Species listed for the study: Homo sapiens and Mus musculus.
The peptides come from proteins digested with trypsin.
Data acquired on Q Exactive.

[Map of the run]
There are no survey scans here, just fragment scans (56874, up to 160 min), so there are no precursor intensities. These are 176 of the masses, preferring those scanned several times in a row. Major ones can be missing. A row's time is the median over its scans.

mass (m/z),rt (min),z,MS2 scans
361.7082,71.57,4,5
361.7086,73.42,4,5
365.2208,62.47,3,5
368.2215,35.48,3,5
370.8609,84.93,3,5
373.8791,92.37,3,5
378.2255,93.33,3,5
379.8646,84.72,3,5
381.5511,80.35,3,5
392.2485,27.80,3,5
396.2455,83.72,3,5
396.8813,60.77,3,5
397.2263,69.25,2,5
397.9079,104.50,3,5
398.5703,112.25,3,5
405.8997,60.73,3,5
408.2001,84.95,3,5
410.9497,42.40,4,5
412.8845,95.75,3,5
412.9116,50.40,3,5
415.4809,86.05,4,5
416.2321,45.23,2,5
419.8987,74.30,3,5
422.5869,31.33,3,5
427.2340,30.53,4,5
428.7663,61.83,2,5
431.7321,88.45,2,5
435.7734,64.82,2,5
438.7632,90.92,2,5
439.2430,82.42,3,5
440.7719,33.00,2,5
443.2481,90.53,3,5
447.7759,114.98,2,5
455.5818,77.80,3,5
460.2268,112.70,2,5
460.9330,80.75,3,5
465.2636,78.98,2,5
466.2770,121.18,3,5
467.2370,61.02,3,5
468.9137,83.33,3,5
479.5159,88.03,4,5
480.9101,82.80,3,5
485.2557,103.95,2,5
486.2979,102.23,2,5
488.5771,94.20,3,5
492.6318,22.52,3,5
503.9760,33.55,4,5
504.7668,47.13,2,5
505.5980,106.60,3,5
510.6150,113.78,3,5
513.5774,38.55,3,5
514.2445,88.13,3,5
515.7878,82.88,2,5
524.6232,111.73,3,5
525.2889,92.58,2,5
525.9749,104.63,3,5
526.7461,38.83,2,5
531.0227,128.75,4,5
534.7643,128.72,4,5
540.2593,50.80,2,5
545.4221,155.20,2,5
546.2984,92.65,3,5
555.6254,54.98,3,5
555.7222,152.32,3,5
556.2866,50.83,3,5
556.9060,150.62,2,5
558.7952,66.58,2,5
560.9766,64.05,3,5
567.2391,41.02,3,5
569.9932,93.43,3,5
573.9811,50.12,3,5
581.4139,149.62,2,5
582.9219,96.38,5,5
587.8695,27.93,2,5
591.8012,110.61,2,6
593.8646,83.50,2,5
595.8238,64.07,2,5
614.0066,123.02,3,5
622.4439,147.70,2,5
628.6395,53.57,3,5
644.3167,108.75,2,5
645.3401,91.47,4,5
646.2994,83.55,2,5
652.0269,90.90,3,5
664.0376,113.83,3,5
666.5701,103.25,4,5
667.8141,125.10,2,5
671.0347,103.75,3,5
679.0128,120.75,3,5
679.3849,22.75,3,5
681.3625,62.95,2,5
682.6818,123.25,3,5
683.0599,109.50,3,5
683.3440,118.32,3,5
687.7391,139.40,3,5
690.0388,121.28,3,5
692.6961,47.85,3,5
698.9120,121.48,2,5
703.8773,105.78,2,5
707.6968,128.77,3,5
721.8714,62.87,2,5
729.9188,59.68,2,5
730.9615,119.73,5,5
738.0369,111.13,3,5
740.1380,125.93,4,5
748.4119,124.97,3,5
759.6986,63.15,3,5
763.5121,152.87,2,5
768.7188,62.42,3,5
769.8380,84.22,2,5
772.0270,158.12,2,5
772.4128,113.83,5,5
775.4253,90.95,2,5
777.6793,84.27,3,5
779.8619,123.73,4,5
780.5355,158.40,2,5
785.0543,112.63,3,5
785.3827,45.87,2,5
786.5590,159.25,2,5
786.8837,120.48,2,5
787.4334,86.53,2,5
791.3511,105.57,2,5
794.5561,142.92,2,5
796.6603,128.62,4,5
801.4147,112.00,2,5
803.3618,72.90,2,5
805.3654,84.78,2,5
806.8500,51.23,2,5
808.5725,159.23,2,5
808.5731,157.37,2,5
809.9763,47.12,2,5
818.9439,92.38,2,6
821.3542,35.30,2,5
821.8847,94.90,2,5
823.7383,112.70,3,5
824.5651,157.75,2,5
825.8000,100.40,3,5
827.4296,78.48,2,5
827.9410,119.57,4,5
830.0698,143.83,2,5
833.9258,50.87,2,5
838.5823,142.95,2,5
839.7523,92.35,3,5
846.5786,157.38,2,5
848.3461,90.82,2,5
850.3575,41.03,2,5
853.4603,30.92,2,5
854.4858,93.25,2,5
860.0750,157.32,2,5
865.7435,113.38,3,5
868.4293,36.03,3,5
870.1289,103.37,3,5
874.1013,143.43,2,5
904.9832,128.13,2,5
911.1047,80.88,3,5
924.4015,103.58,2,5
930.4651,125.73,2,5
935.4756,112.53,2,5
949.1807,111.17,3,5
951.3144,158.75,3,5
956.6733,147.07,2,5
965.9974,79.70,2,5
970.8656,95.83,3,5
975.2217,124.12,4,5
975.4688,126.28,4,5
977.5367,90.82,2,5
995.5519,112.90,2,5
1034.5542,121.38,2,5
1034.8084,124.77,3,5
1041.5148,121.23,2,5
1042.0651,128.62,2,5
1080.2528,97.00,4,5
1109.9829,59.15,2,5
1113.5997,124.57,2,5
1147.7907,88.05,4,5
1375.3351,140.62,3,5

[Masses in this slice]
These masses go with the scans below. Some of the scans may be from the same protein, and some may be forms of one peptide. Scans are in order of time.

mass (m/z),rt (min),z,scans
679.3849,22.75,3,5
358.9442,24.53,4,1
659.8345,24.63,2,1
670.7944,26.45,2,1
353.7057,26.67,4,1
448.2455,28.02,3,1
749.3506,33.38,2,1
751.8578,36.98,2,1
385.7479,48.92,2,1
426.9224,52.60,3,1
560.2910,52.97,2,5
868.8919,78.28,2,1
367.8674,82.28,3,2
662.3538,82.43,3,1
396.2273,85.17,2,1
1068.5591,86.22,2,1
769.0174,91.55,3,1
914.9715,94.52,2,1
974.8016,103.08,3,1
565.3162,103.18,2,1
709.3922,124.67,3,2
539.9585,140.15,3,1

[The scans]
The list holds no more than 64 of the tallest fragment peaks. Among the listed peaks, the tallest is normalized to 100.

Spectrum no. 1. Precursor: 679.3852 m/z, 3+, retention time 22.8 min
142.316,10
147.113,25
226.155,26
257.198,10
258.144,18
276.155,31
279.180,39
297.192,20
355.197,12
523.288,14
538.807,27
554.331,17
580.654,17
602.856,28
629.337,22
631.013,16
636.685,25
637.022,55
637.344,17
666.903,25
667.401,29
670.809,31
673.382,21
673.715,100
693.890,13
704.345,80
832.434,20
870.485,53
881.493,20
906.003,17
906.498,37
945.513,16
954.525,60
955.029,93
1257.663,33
Explained peaks: 147.113 y1, 276.155 y2, 704.345 y6, 832.434 y7, 1257.663 y11, 629.337 y11^2, 870.485 y15^2, 580.654 y15^3, 906.003 y16^2, 954.525 y17^2, 636.685 y17^3, 226.155 b2, 297.192 b3, 523.288 b5, 538.807 b10^2, 602.856 b11^2, 666.903 b12^2, 945.513 b17^2, 258.144 y2-H2O, 279.180 b3-H2O, 673.382 precursor-H2O^3, 673.715 precursor-NH3^3, 257.198 int KK, 355.197 int PEK, 554.331 int PAEKK, 637.022 y17^3 iso1, 667.401 b12^2 iso1, 906.498 y16^2 iso1, 955.029 y17^2 iso1
Putative IDs:
- KPAPEKKPAEKKPTTEEK (secure, 99%)

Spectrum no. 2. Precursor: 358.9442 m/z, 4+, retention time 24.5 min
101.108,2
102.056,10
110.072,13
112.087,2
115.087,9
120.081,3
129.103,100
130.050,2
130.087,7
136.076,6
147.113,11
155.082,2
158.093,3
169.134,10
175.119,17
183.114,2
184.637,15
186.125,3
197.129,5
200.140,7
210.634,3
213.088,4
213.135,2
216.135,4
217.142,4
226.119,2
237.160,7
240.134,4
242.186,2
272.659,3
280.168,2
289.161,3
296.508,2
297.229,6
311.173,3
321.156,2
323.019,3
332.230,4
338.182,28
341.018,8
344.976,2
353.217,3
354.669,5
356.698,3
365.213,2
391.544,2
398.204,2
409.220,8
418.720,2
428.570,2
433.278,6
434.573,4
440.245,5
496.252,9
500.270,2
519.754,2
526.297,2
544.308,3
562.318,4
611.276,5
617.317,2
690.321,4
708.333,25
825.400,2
Explained peaks: 175.119 y1, 338.182 y2, 409.220 y3, 496.252 y4, 611.276 y5, 708.333 y6, 354.669 y6^2, 418.720 y7^2, 617.317 y11^2, 200.140 b2, 158.093 y1-NH3, 321.156 y2-NH3, 690.321 y6-H2O, 183.114 b2-NH3, 280.168 b3-NH3, 311.173 int PVN, 398.204 int PVNS, 526.297 int PVNSK, 101.108 immonium K, 112.087 immonium R-NH3, 136.076 immonium Y
Putative IDs:
- AKPVNSKPDSAYR (secure, 98%)

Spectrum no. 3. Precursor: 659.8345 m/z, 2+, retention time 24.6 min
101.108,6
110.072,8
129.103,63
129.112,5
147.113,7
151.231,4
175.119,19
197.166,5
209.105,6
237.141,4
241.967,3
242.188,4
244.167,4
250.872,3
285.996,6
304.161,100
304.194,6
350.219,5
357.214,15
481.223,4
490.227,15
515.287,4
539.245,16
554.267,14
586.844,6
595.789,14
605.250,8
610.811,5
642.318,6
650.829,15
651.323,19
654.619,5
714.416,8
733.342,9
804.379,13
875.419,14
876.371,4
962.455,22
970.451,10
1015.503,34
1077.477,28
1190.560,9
Explained peaks: 175.119 y1, 304.161 y2, 490.227 y4, 605.250 y5, 733.342 y6, 804.379 y7, 875.419 y8, 962.455 y9, 1077.477 y10, 539.245 y10^2, 1190.560 y11, 595.789 y11^2, 242.188 b2, 357.214 b3, 515.287 b5, 714.416 b7, 1015.503 b10, 101.108 a1, 650.829 precursor-H2O^2, 651.323 precursor-NH3^2
Putative IDs:
- KLDSAAKDADER (secure, 99%)

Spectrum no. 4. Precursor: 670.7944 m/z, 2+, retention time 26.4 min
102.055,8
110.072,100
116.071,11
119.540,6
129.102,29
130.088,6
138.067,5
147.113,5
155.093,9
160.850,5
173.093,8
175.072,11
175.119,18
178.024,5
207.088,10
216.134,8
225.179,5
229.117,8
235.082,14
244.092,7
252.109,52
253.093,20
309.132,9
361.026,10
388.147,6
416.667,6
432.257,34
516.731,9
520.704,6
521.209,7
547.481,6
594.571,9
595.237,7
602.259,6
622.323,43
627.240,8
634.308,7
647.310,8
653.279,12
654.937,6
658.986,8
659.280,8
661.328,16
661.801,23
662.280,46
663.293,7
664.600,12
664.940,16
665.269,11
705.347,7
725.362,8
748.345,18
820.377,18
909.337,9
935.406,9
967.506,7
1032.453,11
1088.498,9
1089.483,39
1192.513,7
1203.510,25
Explained peaks: 175.119 y1, 432.257 y4, 634.308 y6, 705.347 y7, 820.377 y8, 935.406 y9, 1032.453 y10, 516.731 y10^2, 1089.483 y11, 1203.510 y12, 602.259 y12^2, 252.109 b2, 309.132 b3, 521.209 b5, 909.337 b9, 235.082 b2-NH3, 661.801 precursor-H2O^2, 662.280 precursor-NH3^2, 110.072 immonium H
Putative IDs:
- HNGPN[+0.9840]DASDGTVR (secure, 99%)

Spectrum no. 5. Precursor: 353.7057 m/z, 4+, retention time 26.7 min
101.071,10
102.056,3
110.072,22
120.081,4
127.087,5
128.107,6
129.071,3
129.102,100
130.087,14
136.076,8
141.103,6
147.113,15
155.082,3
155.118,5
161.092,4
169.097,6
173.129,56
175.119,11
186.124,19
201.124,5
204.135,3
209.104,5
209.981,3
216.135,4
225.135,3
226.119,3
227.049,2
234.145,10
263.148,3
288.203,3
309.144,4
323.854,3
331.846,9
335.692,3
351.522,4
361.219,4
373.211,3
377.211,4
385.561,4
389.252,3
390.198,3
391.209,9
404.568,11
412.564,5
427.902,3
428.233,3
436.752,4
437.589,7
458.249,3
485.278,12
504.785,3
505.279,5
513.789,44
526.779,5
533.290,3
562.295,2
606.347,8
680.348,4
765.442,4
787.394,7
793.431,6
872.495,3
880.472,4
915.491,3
Explained peaks: 147.113 y1, 234.145 y2, 872.495 y8, 436.752 y8^2, 485.278 y9^2, 323.854 y9^3, 513.789 y10^2, 385.561 y11^3, 606.347 y12^2, 404.568 y12^3, 437.589 y13^3, 201.124 b2, 533.290 b11^2, 129.102 y1-H2O, 130.087 y1-NH3, 216.135 y2-H2O, 504.785 y10-H2O^2, 505.279 y10-NH3^2, 173.129 a2, 101.071 immonium Q
Putative IDs:
- TVGKGPGSRPQISK (secure, 99%)

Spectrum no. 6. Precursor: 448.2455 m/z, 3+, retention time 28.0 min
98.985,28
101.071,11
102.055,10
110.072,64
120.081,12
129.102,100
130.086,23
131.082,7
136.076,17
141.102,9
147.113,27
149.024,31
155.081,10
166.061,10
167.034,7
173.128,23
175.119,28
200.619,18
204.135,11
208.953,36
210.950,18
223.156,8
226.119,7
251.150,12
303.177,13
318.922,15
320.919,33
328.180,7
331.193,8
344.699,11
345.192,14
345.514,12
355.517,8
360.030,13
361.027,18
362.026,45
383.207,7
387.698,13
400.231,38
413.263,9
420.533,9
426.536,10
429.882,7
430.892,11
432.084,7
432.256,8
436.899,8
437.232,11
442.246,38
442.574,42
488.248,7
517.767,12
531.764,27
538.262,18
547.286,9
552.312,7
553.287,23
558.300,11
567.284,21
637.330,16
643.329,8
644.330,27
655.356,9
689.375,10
Explained peaks: 147.113 y1, 204.135 y2, 538.262 y5, 637.330 y6, 387.698 y7^2, 437.232 y8^2, 129.102 y1-H2O, 130.086 y1-NH3, 552.312 b5-NH3, 689.375 b6-NH3, 344.699 b6-H2O^2, 345.192 b6-NH3^2, 101.071 a1, 442.246 precursor-H2O^3, 442.574 precursor-NH3^3, 110.072 immonium H, 136.076 immonium Y
Putative IDs:
- QNKVVHVNGYGK (secure, 99%)

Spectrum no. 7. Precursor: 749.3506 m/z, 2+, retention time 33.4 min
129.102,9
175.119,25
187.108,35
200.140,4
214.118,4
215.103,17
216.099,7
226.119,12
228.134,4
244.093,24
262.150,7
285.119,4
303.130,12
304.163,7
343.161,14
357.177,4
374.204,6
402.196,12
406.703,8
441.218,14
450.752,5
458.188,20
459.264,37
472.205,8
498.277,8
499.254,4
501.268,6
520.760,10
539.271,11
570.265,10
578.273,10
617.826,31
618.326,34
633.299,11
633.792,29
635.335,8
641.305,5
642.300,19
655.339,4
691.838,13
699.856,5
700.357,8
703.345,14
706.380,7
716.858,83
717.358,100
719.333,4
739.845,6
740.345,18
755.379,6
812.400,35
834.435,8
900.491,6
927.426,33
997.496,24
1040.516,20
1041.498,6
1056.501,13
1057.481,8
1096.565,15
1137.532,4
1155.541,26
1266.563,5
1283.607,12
Explained peaks: 175.119 y1, 304.163 y2, 441.218 y3, 570.265 y4, 755.379 y6, 812.400 y7, 406.703 y7^2, 927.426 y8, 1040.516 y9, 520.760 y9^2, 1155.541 y10, 578.273 y10^2, 1283.607 y11, 642.300 y11^2, 691.838 y12^2, 215.103 b2, 343.161 b3, 458.188 b4, 1057.481 b10, 1137.532 y10-H2O, 1266.563 y11-NH3, 633.299 y11-H2O^2, 633.792 y11-NH3^2, 187.108 a2, 740.345 precursor-H2O^2, 200.140 int VQ-CO, 216.099 int QD-CO, 228.134 int VQ, 244.093 int QD, 357.177 int QDL, 472.205 int QDLD
Putative IDs:
- DVQDLDGGKEHER (secure, 99%)

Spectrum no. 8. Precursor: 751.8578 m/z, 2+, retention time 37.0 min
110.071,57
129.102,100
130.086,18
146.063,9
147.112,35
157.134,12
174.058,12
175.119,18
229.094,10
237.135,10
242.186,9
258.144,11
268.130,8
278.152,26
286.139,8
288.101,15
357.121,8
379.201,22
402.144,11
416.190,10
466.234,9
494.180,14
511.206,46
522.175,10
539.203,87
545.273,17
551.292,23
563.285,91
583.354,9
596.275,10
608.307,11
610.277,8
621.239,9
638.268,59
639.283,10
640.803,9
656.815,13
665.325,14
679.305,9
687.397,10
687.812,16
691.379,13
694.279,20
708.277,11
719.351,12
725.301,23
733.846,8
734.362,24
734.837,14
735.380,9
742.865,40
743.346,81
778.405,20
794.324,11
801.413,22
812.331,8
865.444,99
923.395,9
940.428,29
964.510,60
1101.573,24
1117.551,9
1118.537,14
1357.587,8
Explained peaks: 147.112 y1, 278.152 y2, 379.201 y3, 466.234 y4, 563.285 y5, 691.379 y6, 778.405 y7, 865.444 y8, 964.510 y9, 1101.573 y10, 551.292 y10^2, 608.307 y11^2, 665.325 y12^2, 174.058 b1, 288.101 b2, 402.144 b3, 539.203 b4, 638.268 b5, 725.301 b6, 812.331 b7, 940.428 b8, 129.102 y1-H2O, 130.086 y1-NH3, 545.273 y5-H2O, 656.815 y12-NH3^2, 522.175 b4-NH3, 621.239 b5-NH3, 708.277 b6-NH3, 794.324 b7-H2O, 923.395 b8-NH3, 146.063 a1, 511.206 a4, 610.277 a5, 743.346 precursor-NH3^2, 229.094 int NN, 237.135 int HV, 268.130 int PST-H2O, 286.139 int PST, 110.071 immonium H
Putative IDs:
- [+42.0106]-MNNHVSSKPSTMK (secure, 99%)

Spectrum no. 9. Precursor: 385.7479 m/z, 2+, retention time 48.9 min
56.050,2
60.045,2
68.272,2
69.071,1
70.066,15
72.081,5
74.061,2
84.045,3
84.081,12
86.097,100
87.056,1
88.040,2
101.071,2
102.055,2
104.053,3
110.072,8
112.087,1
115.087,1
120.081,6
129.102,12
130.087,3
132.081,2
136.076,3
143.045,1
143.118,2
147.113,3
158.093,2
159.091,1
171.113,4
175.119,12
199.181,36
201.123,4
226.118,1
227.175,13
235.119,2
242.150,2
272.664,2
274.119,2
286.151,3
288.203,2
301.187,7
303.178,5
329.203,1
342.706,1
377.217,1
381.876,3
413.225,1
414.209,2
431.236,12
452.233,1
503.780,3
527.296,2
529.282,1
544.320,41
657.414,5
Explained peaks: 175.119 y1, 431.236 y4, 544.320 y5, 272.664 y5^2, 329.203 y6^2, 227.175 b2, 158.093 y1-NH3, 413.225 y4-H2O, 414.209 y4-NH3, 527.296 y5-NH3, 199.181 a2, 86.097 immonium L/I, 87.056 immonium N, 112.087 immonium R-NH3
Putative IDs:
- LILAANR (outside chance, 25%)
- none of these (favoured, 75%)

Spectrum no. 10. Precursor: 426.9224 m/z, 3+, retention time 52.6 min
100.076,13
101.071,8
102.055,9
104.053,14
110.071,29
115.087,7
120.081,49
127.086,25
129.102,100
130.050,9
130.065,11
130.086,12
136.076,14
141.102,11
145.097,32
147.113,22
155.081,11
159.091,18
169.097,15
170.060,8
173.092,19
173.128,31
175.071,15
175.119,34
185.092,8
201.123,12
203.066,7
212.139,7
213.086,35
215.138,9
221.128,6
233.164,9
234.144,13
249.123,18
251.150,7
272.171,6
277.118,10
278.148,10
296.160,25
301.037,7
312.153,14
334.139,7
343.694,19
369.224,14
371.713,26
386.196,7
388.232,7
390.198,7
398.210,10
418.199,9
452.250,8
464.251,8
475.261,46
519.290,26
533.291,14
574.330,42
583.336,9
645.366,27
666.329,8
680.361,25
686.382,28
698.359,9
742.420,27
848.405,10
Explained peaks: 175.119 y1, 388.232 y3, 475.261 y4, 574.330 y5, 645.366 y6, 742.420 y7, 371.713 y7^2, 519.290 y10^2, 583.336 y11^2, 278.148 int PPT-H2O, 296.160 int PPT, 464.251 int PPTPA
Putative IDs:
- IKPPTPAVSNVR (secure, 99%)

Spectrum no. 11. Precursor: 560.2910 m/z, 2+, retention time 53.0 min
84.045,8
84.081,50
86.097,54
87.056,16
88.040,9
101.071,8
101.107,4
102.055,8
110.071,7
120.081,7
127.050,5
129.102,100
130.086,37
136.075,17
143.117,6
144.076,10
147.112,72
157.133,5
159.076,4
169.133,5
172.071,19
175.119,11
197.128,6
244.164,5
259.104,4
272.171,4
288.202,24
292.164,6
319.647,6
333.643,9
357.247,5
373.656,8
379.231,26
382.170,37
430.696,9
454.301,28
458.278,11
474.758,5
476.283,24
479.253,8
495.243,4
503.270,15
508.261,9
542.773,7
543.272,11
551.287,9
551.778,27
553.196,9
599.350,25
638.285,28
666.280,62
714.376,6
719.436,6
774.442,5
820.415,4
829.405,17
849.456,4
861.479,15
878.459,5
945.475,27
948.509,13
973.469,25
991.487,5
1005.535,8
Explained peaks: 147.112 y1, 476.283 y5, 829.405 b7, 973.469 b9, 129.102 y1-H2O, 130.086 y1-NH3, 458.278 y5-H2O, 508.261 y9-NH3^2, 945.475 a9, 551.287 precursor-H2O^2, 551.778 precursor-NH3^2, 84.045 immonium E-H2O, 84.081 immonium K-NH3, 86.097 immonium L/I, 101.071 immonium Q, 101.107 immonium K, 102.055 immonium E
Putative IDs:
- SLWEQKGGSK (uncertain, 40%)
- none of these (uncertain, 60%)

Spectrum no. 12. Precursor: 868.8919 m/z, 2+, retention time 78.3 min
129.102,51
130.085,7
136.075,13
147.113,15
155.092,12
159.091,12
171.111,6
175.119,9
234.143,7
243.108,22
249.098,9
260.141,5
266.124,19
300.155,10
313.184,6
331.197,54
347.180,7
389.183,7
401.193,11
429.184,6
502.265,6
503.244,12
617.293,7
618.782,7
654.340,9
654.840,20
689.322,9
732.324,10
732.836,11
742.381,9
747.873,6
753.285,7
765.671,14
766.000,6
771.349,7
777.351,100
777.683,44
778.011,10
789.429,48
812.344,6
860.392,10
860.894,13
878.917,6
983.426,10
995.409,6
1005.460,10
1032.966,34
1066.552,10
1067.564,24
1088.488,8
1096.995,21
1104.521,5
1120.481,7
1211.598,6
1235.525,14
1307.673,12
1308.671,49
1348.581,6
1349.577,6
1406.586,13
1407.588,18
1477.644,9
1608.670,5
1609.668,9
Explained peaks: 147.113 y1, 234.143 y2, 331.197 y3, 503.244 y5, 689.322 y6, 1005.460 y10, 1120.481 y11, 1235.525 y12, 1348.581 y13, 1477.644 y14, 1608.670 y15, 260.141 b2, 389.183 b3, 502.265 b4, 617.293 b5, 732.324 b6, 1406.586 b13, 129.102 y1-H2O, 130.085 y1-NH3, 313.184 y3-H2O, 860.392 precursor-NH3^2, 159.091 immonium W, 860.894 precursor-NH3^2 iso1, 1349.577 y13 iso1, 1407.588 b13 iso1, 1609.668 y15 iso1
Putative IDs:
- KMEIDDGTSAWGDPSK (secure, 99%)

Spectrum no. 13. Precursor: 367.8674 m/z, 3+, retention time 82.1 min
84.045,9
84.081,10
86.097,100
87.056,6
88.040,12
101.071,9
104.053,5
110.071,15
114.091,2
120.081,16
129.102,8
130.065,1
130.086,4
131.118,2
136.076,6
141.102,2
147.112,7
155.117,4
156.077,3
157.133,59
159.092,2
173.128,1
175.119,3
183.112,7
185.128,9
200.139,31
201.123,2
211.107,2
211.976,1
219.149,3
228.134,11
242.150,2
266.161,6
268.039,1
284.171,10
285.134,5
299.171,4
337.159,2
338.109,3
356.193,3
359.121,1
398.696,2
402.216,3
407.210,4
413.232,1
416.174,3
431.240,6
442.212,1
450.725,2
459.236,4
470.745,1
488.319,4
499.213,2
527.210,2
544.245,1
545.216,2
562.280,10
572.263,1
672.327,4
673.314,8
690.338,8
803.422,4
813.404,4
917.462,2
Explained peaks: 147.112 y1, 284.171 y2, 431.240 y3, 562.280 y4, 690.338 y5, 803.422 y6, 402.216 y6^2, 917.462 y7, 459.236 y7^2, 185.128 b2, 299.171 b3, 129.102 y1-H2O, 130.086 y1-NH3, 266.161 y2-H2O, 413.232 y3-H2O, 673.314 y5-NH3, 337.159 y5-NH3^2, 450.725 y7-NH3^2, 157.133 a2, 200.139 int IN-CO, 228.134 int IN, 242.150 int LQ, 285.134 int FH, 356.193 int NLQ, 416.174 int MFH, 84.045 immonium Q-NH3, 84.081 immonium K-NH3, 86.097 immonium L/I, 87.056 immonium N, 101.071 immonium Q, 104.053 immonium M, 110.071 immonium H, 120.081 immonium F
Putative IDs:
- AINLQMFHK (secure, 99%)

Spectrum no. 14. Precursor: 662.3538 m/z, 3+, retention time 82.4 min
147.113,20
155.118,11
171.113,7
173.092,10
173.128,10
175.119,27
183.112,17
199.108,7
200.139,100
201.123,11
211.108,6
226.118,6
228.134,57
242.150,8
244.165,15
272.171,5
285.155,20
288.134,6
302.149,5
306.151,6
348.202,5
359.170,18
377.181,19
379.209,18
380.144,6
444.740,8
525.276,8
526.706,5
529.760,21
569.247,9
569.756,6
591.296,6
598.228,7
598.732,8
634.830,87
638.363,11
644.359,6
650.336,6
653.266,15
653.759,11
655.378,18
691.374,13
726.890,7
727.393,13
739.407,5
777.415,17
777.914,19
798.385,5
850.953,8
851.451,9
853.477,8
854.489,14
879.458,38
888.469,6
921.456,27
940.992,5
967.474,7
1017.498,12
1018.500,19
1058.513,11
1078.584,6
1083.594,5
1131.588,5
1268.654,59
Explained peaks: 175.119 y1, 921.456 y8, 1058.513 y9, 529.760 y9^2, 1268.654 y11, 634.830 y11^2, 691.374 y12^2, 726.890 y13^2, 777.415 y14^2, 850.953 y15^2, 879.458 y16^2, 228.134 b2, 285.155 b3, 211.108 b2-NH3, 200.139 a2, 171.113 int LG, 173.092 int TA, 348.202 int PLH, 377.181 int GFTA, 727.393 y13^2 iso1, 777.914 y14^2 iso1, 851.451 y15^2 iso1
Putative IDs:
- NLGFTAIPLHGQMSQSKR (secure, 99%)

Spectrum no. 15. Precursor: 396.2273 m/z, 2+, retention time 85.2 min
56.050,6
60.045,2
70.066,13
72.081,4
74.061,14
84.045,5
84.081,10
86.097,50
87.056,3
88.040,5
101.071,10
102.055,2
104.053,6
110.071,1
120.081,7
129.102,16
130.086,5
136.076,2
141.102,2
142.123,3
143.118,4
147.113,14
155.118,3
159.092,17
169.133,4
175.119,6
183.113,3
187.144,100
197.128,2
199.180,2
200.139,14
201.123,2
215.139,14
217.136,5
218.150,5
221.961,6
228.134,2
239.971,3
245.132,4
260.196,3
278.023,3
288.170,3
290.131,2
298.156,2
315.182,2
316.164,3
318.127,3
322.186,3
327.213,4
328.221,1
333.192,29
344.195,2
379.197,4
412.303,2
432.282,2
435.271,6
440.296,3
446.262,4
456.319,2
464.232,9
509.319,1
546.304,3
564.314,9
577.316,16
Explained peaks: 175.119 y1, 333.192 y3, 464.232 y4, 577.316 y5, 215.139 b2, 328.221 b3, 315.182 y3-H2O, 316.164 y3-NH3, 197.128 b2-H2O, 74.061 a1, 187.144 a2, 217.136 int LM-CO, 245.132 int LM, 60.045 immonium S, 86.097 immonium L/I, 104.053 immonium M
Putative IDs:
- TLLMASR (probable, 90%)

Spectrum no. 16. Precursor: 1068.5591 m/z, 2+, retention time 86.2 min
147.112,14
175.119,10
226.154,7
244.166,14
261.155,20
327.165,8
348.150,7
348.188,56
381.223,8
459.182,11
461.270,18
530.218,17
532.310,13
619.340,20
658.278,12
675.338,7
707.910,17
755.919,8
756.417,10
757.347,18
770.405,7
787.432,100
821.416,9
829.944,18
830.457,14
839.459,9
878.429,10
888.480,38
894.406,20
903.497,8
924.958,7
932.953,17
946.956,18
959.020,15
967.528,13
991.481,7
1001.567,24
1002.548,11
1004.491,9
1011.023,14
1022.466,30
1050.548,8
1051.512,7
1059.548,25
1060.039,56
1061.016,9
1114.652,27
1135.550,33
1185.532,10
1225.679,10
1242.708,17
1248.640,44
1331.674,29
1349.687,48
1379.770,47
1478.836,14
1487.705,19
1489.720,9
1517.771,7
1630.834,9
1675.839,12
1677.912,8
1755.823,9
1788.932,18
Explained peaks: 147.112 y1, 261.155 y2, 348.188 y3, 461.270 y4, 532.310 y5, 619.340 y6, 787.432 y8, 888.480 y9, 1001.567 y10, 1114.652 y11, 1242.708 y12, 1379.770 y13, 1478.836 y14, 1677.912 y16, 839.459 y16^2, 903.497 y17^2, 967.528 y18^2, 459.182 b4, 530.218 b5, 658.278 b6, 757.347 b7, 894.406 b8, 1022.466 b9, 1135.550 b10, 1248.640 b11, 1349.687 b12, 675.338 b12^2, 1517.771 b14, 1675.839 b16, 1788.932 b17, 770.405 y8-NH3, 1225.679 y12-NH3, 830.457 y16-H2O^2, 959.020 y18-NH3^2, 1331.674 b12-H2O, 1059.548 precursor-H2O^2, 1060.039 precursor-NH3^2, 327.165 int PASA
Putative IDs:
- SDQQAQVHQLLTPASAISNK (secure, 99%)

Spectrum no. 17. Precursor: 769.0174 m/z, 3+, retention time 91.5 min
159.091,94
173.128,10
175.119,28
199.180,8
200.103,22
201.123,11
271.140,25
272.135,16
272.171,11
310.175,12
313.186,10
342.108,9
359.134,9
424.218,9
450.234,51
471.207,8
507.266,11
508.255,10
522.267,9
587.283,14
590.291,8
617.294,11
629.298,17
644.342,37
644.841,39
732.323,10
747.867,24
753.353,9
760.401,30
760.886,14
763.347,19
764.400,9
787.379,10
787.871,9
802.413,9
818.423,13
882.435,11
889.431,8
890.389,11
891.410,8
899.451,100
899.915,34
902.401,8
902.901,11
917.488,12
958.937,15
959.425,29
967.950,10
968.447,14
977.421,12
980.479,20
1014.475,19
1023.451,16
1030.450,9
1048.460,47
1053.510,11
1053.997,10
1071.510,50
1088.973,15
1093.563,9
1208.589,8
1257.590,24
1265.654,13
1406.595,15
Relative to scan 12, this peptide measures about 568.26 Da heavier. The peaks in common include scan 12's b5, b6 and b13. Moved by the same mass: that scan's y2 to 802.413 (y6 here), y3 to 899.451 (y7 here), y5 to 1071.510 (y9 here), y6 to 1257.590 (y10 here).
Explained peaks: 310.175 y2, 424.218 y3, 587.283 y4, 802.413 y6, 899.451 y7, 450.234 y7^2, 1014.475 y8, 1071.510 y9, 1257.590 y10, 629.298 y10^2, 787.379 y14^2, 902.401 y16^2, 958.937 y17^2, 1023.451 y18^2, 1088.973 y19^2, 617.294 b5, 732.323 b6, 890.389 b8, 977.421 b9, 1048.460 b10, 1406.595 b13, 882.435 y7-NH3, 1053.510 y9-H2O, 959.425 b9-H2O, 1030.450 b10-H2O, 763.347 precursor-NH3^3, 313.186 int PSK, 359.134 int WGD, 590.291 int PSKYN, 753.353 int PSKYNY, 159.091 immonium W, 902.901 y16^2 iso1
Putative IDs:
- KMEIDDGTSAWGDPSKYNYK (secure, 99%)

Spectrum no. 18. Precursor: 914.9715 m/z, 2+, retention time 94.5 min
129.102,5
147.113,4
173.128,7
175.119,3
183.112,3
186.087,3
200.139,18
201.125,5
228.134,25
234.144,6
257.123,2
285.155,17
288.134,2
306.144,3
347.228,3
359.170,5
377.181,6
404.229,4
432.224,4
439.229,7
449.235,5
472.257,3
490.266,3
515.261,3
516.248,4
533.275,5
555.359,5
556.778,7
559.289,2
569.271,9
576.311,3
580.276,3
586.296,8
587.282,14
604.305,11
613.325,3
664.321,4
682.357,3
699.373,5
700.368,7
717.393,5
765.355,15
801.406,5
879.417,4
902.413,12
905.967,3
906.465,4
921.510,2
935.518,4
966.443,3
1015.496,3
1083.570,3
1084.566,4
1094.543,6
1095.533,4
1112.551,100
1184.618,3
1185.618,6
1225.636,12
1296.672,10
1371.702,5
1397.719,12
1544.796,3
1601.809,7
Relative to scan 14, this peptide measures about 156.11 Da lighter. Shared peaks include that scan's b2 and b3. Shifted by that mass, divided by the ion's charge: that scan's y8 to 765.355 (y7 here), y9 to 902.413 (y8 here), y11 to 1112.551 (y10 here), y11^2 to 556.778 (y10^2 here), y12^2 to 613.325 (y11^2 here).
Explained peaks: 147.113 y1, 234.144 y2, 449.235 y4, 580.276 y5, 765.355 y7, 902.413 y8, 1015.496 y9, 1112.551 y10, 556.778 y10^2, 1225.636 y11, 613.325 y11^2, 1296.672 y12, 1397.719 y13, 1544.796 y14, 1601.809 y15, 801.406 y15^2, 228.134 b2, 285.155 b3, 432.224 b4, 533.275 b5, 604.305 b6, 717.393 b7, 129.102 y1-H2O, 1094.543 y10-H2O, 1095.533 y10-NH3, 515.261 b5-H2O, 516.248 b5-NH3, 586.296 b6-H2O, 587.282 b6-NH3, 700.368 b7-NH3, 200.139 a2, 404.229 a4, 576.311 a6, 905.967 precursor-H2O^2, 906.465 precursor-NH3^2, 186.087 int GQ, 288.134 int GFT-H2O, 306.144 int GFT, 377.181 int GFTA, 664.321 int PLHGQM
Putative IDs:
- NLGFTAIPLHGQMSQSK (secure, 99%)

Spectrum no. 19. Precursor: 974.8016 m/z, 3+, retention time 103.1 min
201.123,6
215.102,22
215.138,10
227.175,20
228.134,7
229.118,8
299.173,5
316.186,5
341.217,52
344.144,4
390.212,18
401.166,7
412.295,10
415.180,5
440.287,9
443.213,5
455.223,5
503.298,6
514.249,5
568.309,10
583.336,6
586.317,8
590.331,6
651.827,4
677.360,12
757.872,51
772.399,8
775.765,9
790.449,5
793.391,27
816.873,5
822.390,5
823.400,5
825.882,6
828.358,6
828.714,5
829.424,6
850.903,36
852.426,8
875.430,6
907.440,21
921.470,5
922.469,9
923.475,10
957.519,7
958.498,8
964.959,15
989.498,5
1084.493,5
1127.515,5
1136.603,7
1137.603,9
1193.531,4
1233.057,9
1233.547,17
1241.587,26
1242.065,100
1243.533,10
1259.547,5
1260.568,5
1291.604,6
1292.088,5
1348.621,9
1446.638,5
Explained peaks: 1260.568 y10, 1446.638 y11, 1084.493 y18^2, 1193.531 y20^2, 1242.065 y21^2, 1291.604 y22^2, 1348.621 y23^2, 227.175 b2, 341.217 b3, 440.287 b4, 1127.515 y9-H2O, 1243.533 y10-NH3, 1233.057 y21-H2O^2, 1233.547 y21-NH3^2, 1136.603 b11-H2O, 1137.603 b11-NH3, 823.400 b15-NH3^2, 412.295 a4
Putative IDs:
- ILNVPMSSQLAANHWN[+0.9840]QQQAEQEER (favoured, 65%)
- ILNVPMSSQLAANHWNQQQ[+0.9840]AEQEER (outside chance, 5%)
- ILNVPMSSQLAANHWNQQ[+0.9840]QAEQEER (outside chance, 5%)
- none of these (outside chance, 25%)

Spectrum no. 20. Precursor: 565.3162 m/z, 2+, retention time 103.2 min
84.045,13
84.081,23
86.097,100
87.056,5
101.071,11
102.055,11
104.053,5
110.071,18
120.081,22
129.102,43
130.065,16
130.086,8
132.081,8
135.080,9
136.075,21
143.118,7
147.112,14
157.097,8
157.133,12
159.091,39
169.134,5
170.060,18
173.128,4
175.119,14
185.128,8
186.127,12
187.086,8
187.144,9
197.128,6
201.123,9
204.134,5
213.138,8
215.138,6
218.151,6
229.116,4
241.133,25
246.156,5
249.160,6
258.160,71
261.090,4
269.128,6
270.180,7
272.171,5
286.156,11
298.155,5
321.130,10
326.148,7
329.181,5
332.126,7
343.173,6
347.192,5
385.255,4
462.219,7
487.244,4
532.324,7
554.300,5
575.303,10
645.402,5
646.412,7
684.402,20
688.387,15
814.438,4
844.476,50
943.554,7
Explained peaks: 147.112 y1, 218.151 y2, 347.192 y3, 462.219 y4, 575.303 y5, 688.387 y6, 844.476 y8, 943.554 y9, 286.156 b2, 343.173 b3, 129.102 y1-H2O, 130.086 y1-NH3, 201.123 y2-NH3, 329.181 y3-H2O, 258.160 a2, 157.097 int VG, 270.180 int GVI, 84.045 immonium E-H2O, 84.081 immonium K-NH3, 86.097 immonium L/I, 102.055 immonium E, 159.091 immonium W
Putative IDs:
- WVGVILDEAK (secure, 99%)

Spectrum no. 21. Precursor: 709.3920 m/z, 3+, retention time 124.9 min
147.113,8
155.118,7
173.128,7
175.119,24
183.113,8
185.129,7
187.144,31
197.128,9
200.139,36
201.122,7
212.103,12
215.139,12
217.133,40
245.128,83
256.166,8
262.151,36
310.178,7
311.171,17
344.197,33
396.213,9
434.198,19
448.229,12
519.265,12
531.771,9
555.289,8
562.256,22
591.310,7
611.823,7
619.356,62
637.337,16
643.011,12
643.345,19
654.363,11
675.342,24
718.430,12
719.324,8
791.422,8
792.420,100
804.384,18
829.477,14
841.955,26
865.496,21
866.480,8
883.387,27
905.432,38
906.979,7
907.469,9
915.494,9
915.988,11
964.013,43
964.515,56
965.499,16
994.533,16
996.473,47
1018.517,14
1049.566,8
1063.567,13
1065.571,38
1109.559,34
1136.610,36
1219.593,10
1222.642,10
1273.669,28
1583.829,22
Explained peaks: 175.119 y1, 619.356 y5, 310.178 y5^2, 718.430 y6, 865.496 y7, 994.533 y8, 1065.571 y9, 1136.610 y10, 1273.669 y11, 637.337 y11^2, 1583.829 y14, 792.420 y14^2, 841.955 y15^2, 915.494 y16^2, 964.013 y17^2, 643.011 y17^3, 200.139 b2, 906.979 y16-NH3^2, 183.113 b2-NH3, 311.171 int VPN, 344.197 int PFV, 448.229 int PNVH, 519.265 int PNVHA, 555.289 int PFVPN, 654.363 int PFVPNV, 643.345 y17^3 iso1, 915.988 y16^2 iso1, 964.515 y17^2 iso1
Putative IDs:
- AKPFVPNVHAAEFVPSFLR (secure, 99%)

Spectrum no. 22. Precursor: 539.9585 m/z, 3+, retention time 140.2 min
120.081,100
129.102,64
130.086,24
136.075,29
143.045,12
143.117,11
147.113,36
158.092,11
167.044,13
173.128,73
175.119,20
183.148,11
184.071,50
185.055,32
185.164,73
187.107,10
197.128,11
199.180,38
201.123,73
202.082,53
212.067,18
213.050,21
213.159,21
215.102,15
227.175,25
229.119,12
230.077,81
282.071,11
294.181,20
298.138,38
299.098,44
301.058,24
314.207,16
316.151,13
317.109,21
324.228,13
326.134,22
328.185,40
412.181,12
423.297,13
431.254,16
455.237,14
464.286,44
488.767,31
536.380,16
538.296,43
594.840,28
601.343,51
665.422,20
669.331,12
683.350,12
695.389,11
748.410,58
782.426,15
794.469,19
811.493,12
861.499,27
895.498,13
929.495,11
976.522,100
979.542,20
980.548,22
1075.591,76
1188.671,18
Explained peaks: 147.113 y1, 294.181 y2, 464.286 y4, 601.343 y5, 748.410 y6, 861.499 y7, 431.254 y7^2, 976.522 y8, 488.767 y8^2, 1075.591 y9, 538.296 y9^2, 1188.671 y10, 594.840 y10^2, 230.077 b2, 317.109 b3, 129.102 y1-H2O, 130.086 y1-NH3, 212.067 b2-H2O, 213.050 b2-NH3, 299.098 b3-H2O, 412.181 b4-H2O, 202.082 a2, 173.128 int SI-CO, 185.164 int IV-CO, 187.107 int VD-CO, 199.180 int II-CO, 201.123 int SI, 213.159 int IV, 215.102 int VD, 227.175 int II, 229.119 int DI, 298.138 int DSI-H2O, 314.207 int SII, 316.151 int DSI, 328.185 int IVD, 455.237 int IFHG, 120.081 immonium F
Putative IDs:
- NDSIIVDIFHGLFK (secure, 99%)

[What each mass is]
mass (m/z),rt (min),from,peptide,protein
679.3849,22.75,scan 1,KPAPEKKPAEKKPTTEEK,RPL4
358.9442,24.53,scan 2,AKPVNSKPDSAYR,ACSL3
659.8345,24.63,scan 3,KLDSAAKDADER,DCTN1
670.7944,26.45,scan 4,HNGPN[+0.9840]DASDGTVR,HNRNPH3
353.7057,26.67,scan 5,TVGKGPGSRPQISK,TNRC6A
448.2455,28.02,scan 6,QNKVVHVNGYGK,DLD
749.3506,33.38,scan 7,DVQDLDGGKEHER,RUFY1
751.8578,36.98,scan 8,[+42.0106]-MNNHVSSKPSTMK,ACSL3
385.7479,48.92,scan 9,LILAANR (only a guess),-
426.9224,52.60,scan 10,IKPPTPAVSNVR,SMCHD1
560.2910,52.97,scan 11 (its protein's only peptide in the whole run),SLWEQKGGSK (only a guess),"LSP1, if the peptide is right (rests on one peptide)"
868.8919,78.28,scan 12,KMEIDDGTSAWGDPSK,TNRC6A
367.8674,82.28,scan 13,AINLQMFHK,RUFY1
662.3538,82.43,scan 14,NLGFTAIPLHGQMSQSKR,DDX47
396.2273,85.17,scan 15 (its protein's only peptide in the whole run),TLLMASR,Cgn (rests on one peptide)
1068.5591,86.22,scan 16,SDQQAQVHQLLTPASAISNK,TNRC6A
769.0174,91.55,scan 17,KMEIDDGTSAWGDPSKYNYK,TNRC6A
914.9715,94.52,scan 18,NLGFTAIPLHGQMSQSK,DDX47
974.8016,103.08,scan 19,ILNVPMSSQLAANHWN[+0.9840]QQQAEQEER (uncertain),"UPF2, if the peptide is right"
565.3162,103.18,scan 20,WVGVILDEAK,DCTN1
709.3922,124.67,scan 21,AKPFVPNVHAAEFVPSFLR,GSPT1 (or a close relative)
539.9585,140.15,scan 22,NDSIIVDIFHGLFK,USP15

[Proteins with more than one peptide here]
- Scans 2 and 8: 2 peptides of Fatty acid CoA ligase Acsl3 (ACSL3, O95573). These scans cover residues 1-13 and 57-69 of its 720 residues.
- Scans 3 and 20: 2 peptides of Dynactin subunit 1 (DCTN1, Q14203). These scans cover residues 57-66 and 979-990 of its 1278 residues.
- Scans 5, 12, 16 and 17: 4 peptides of Trinucleotide repeat-containing gene 6A protein (TNRC6A, Q8NDV7). These scans cover residues 998-1017, 1033-1052 and 1254-1267 of its 1962 residues.
- Scans 7 and 13: 2 peptides of RUN and FYVE domain-containing protein 1 (RUFY1, Q96T51). These scans cover residues 288-300 and 461-469 of its 708 residues.
- Scans 14 and 18: 2 peptides of Probable ATP-dependent RNA helicase DDX47 (DDX47, Q9H0S4). These scans cover residues 285-302 of its 455 residues.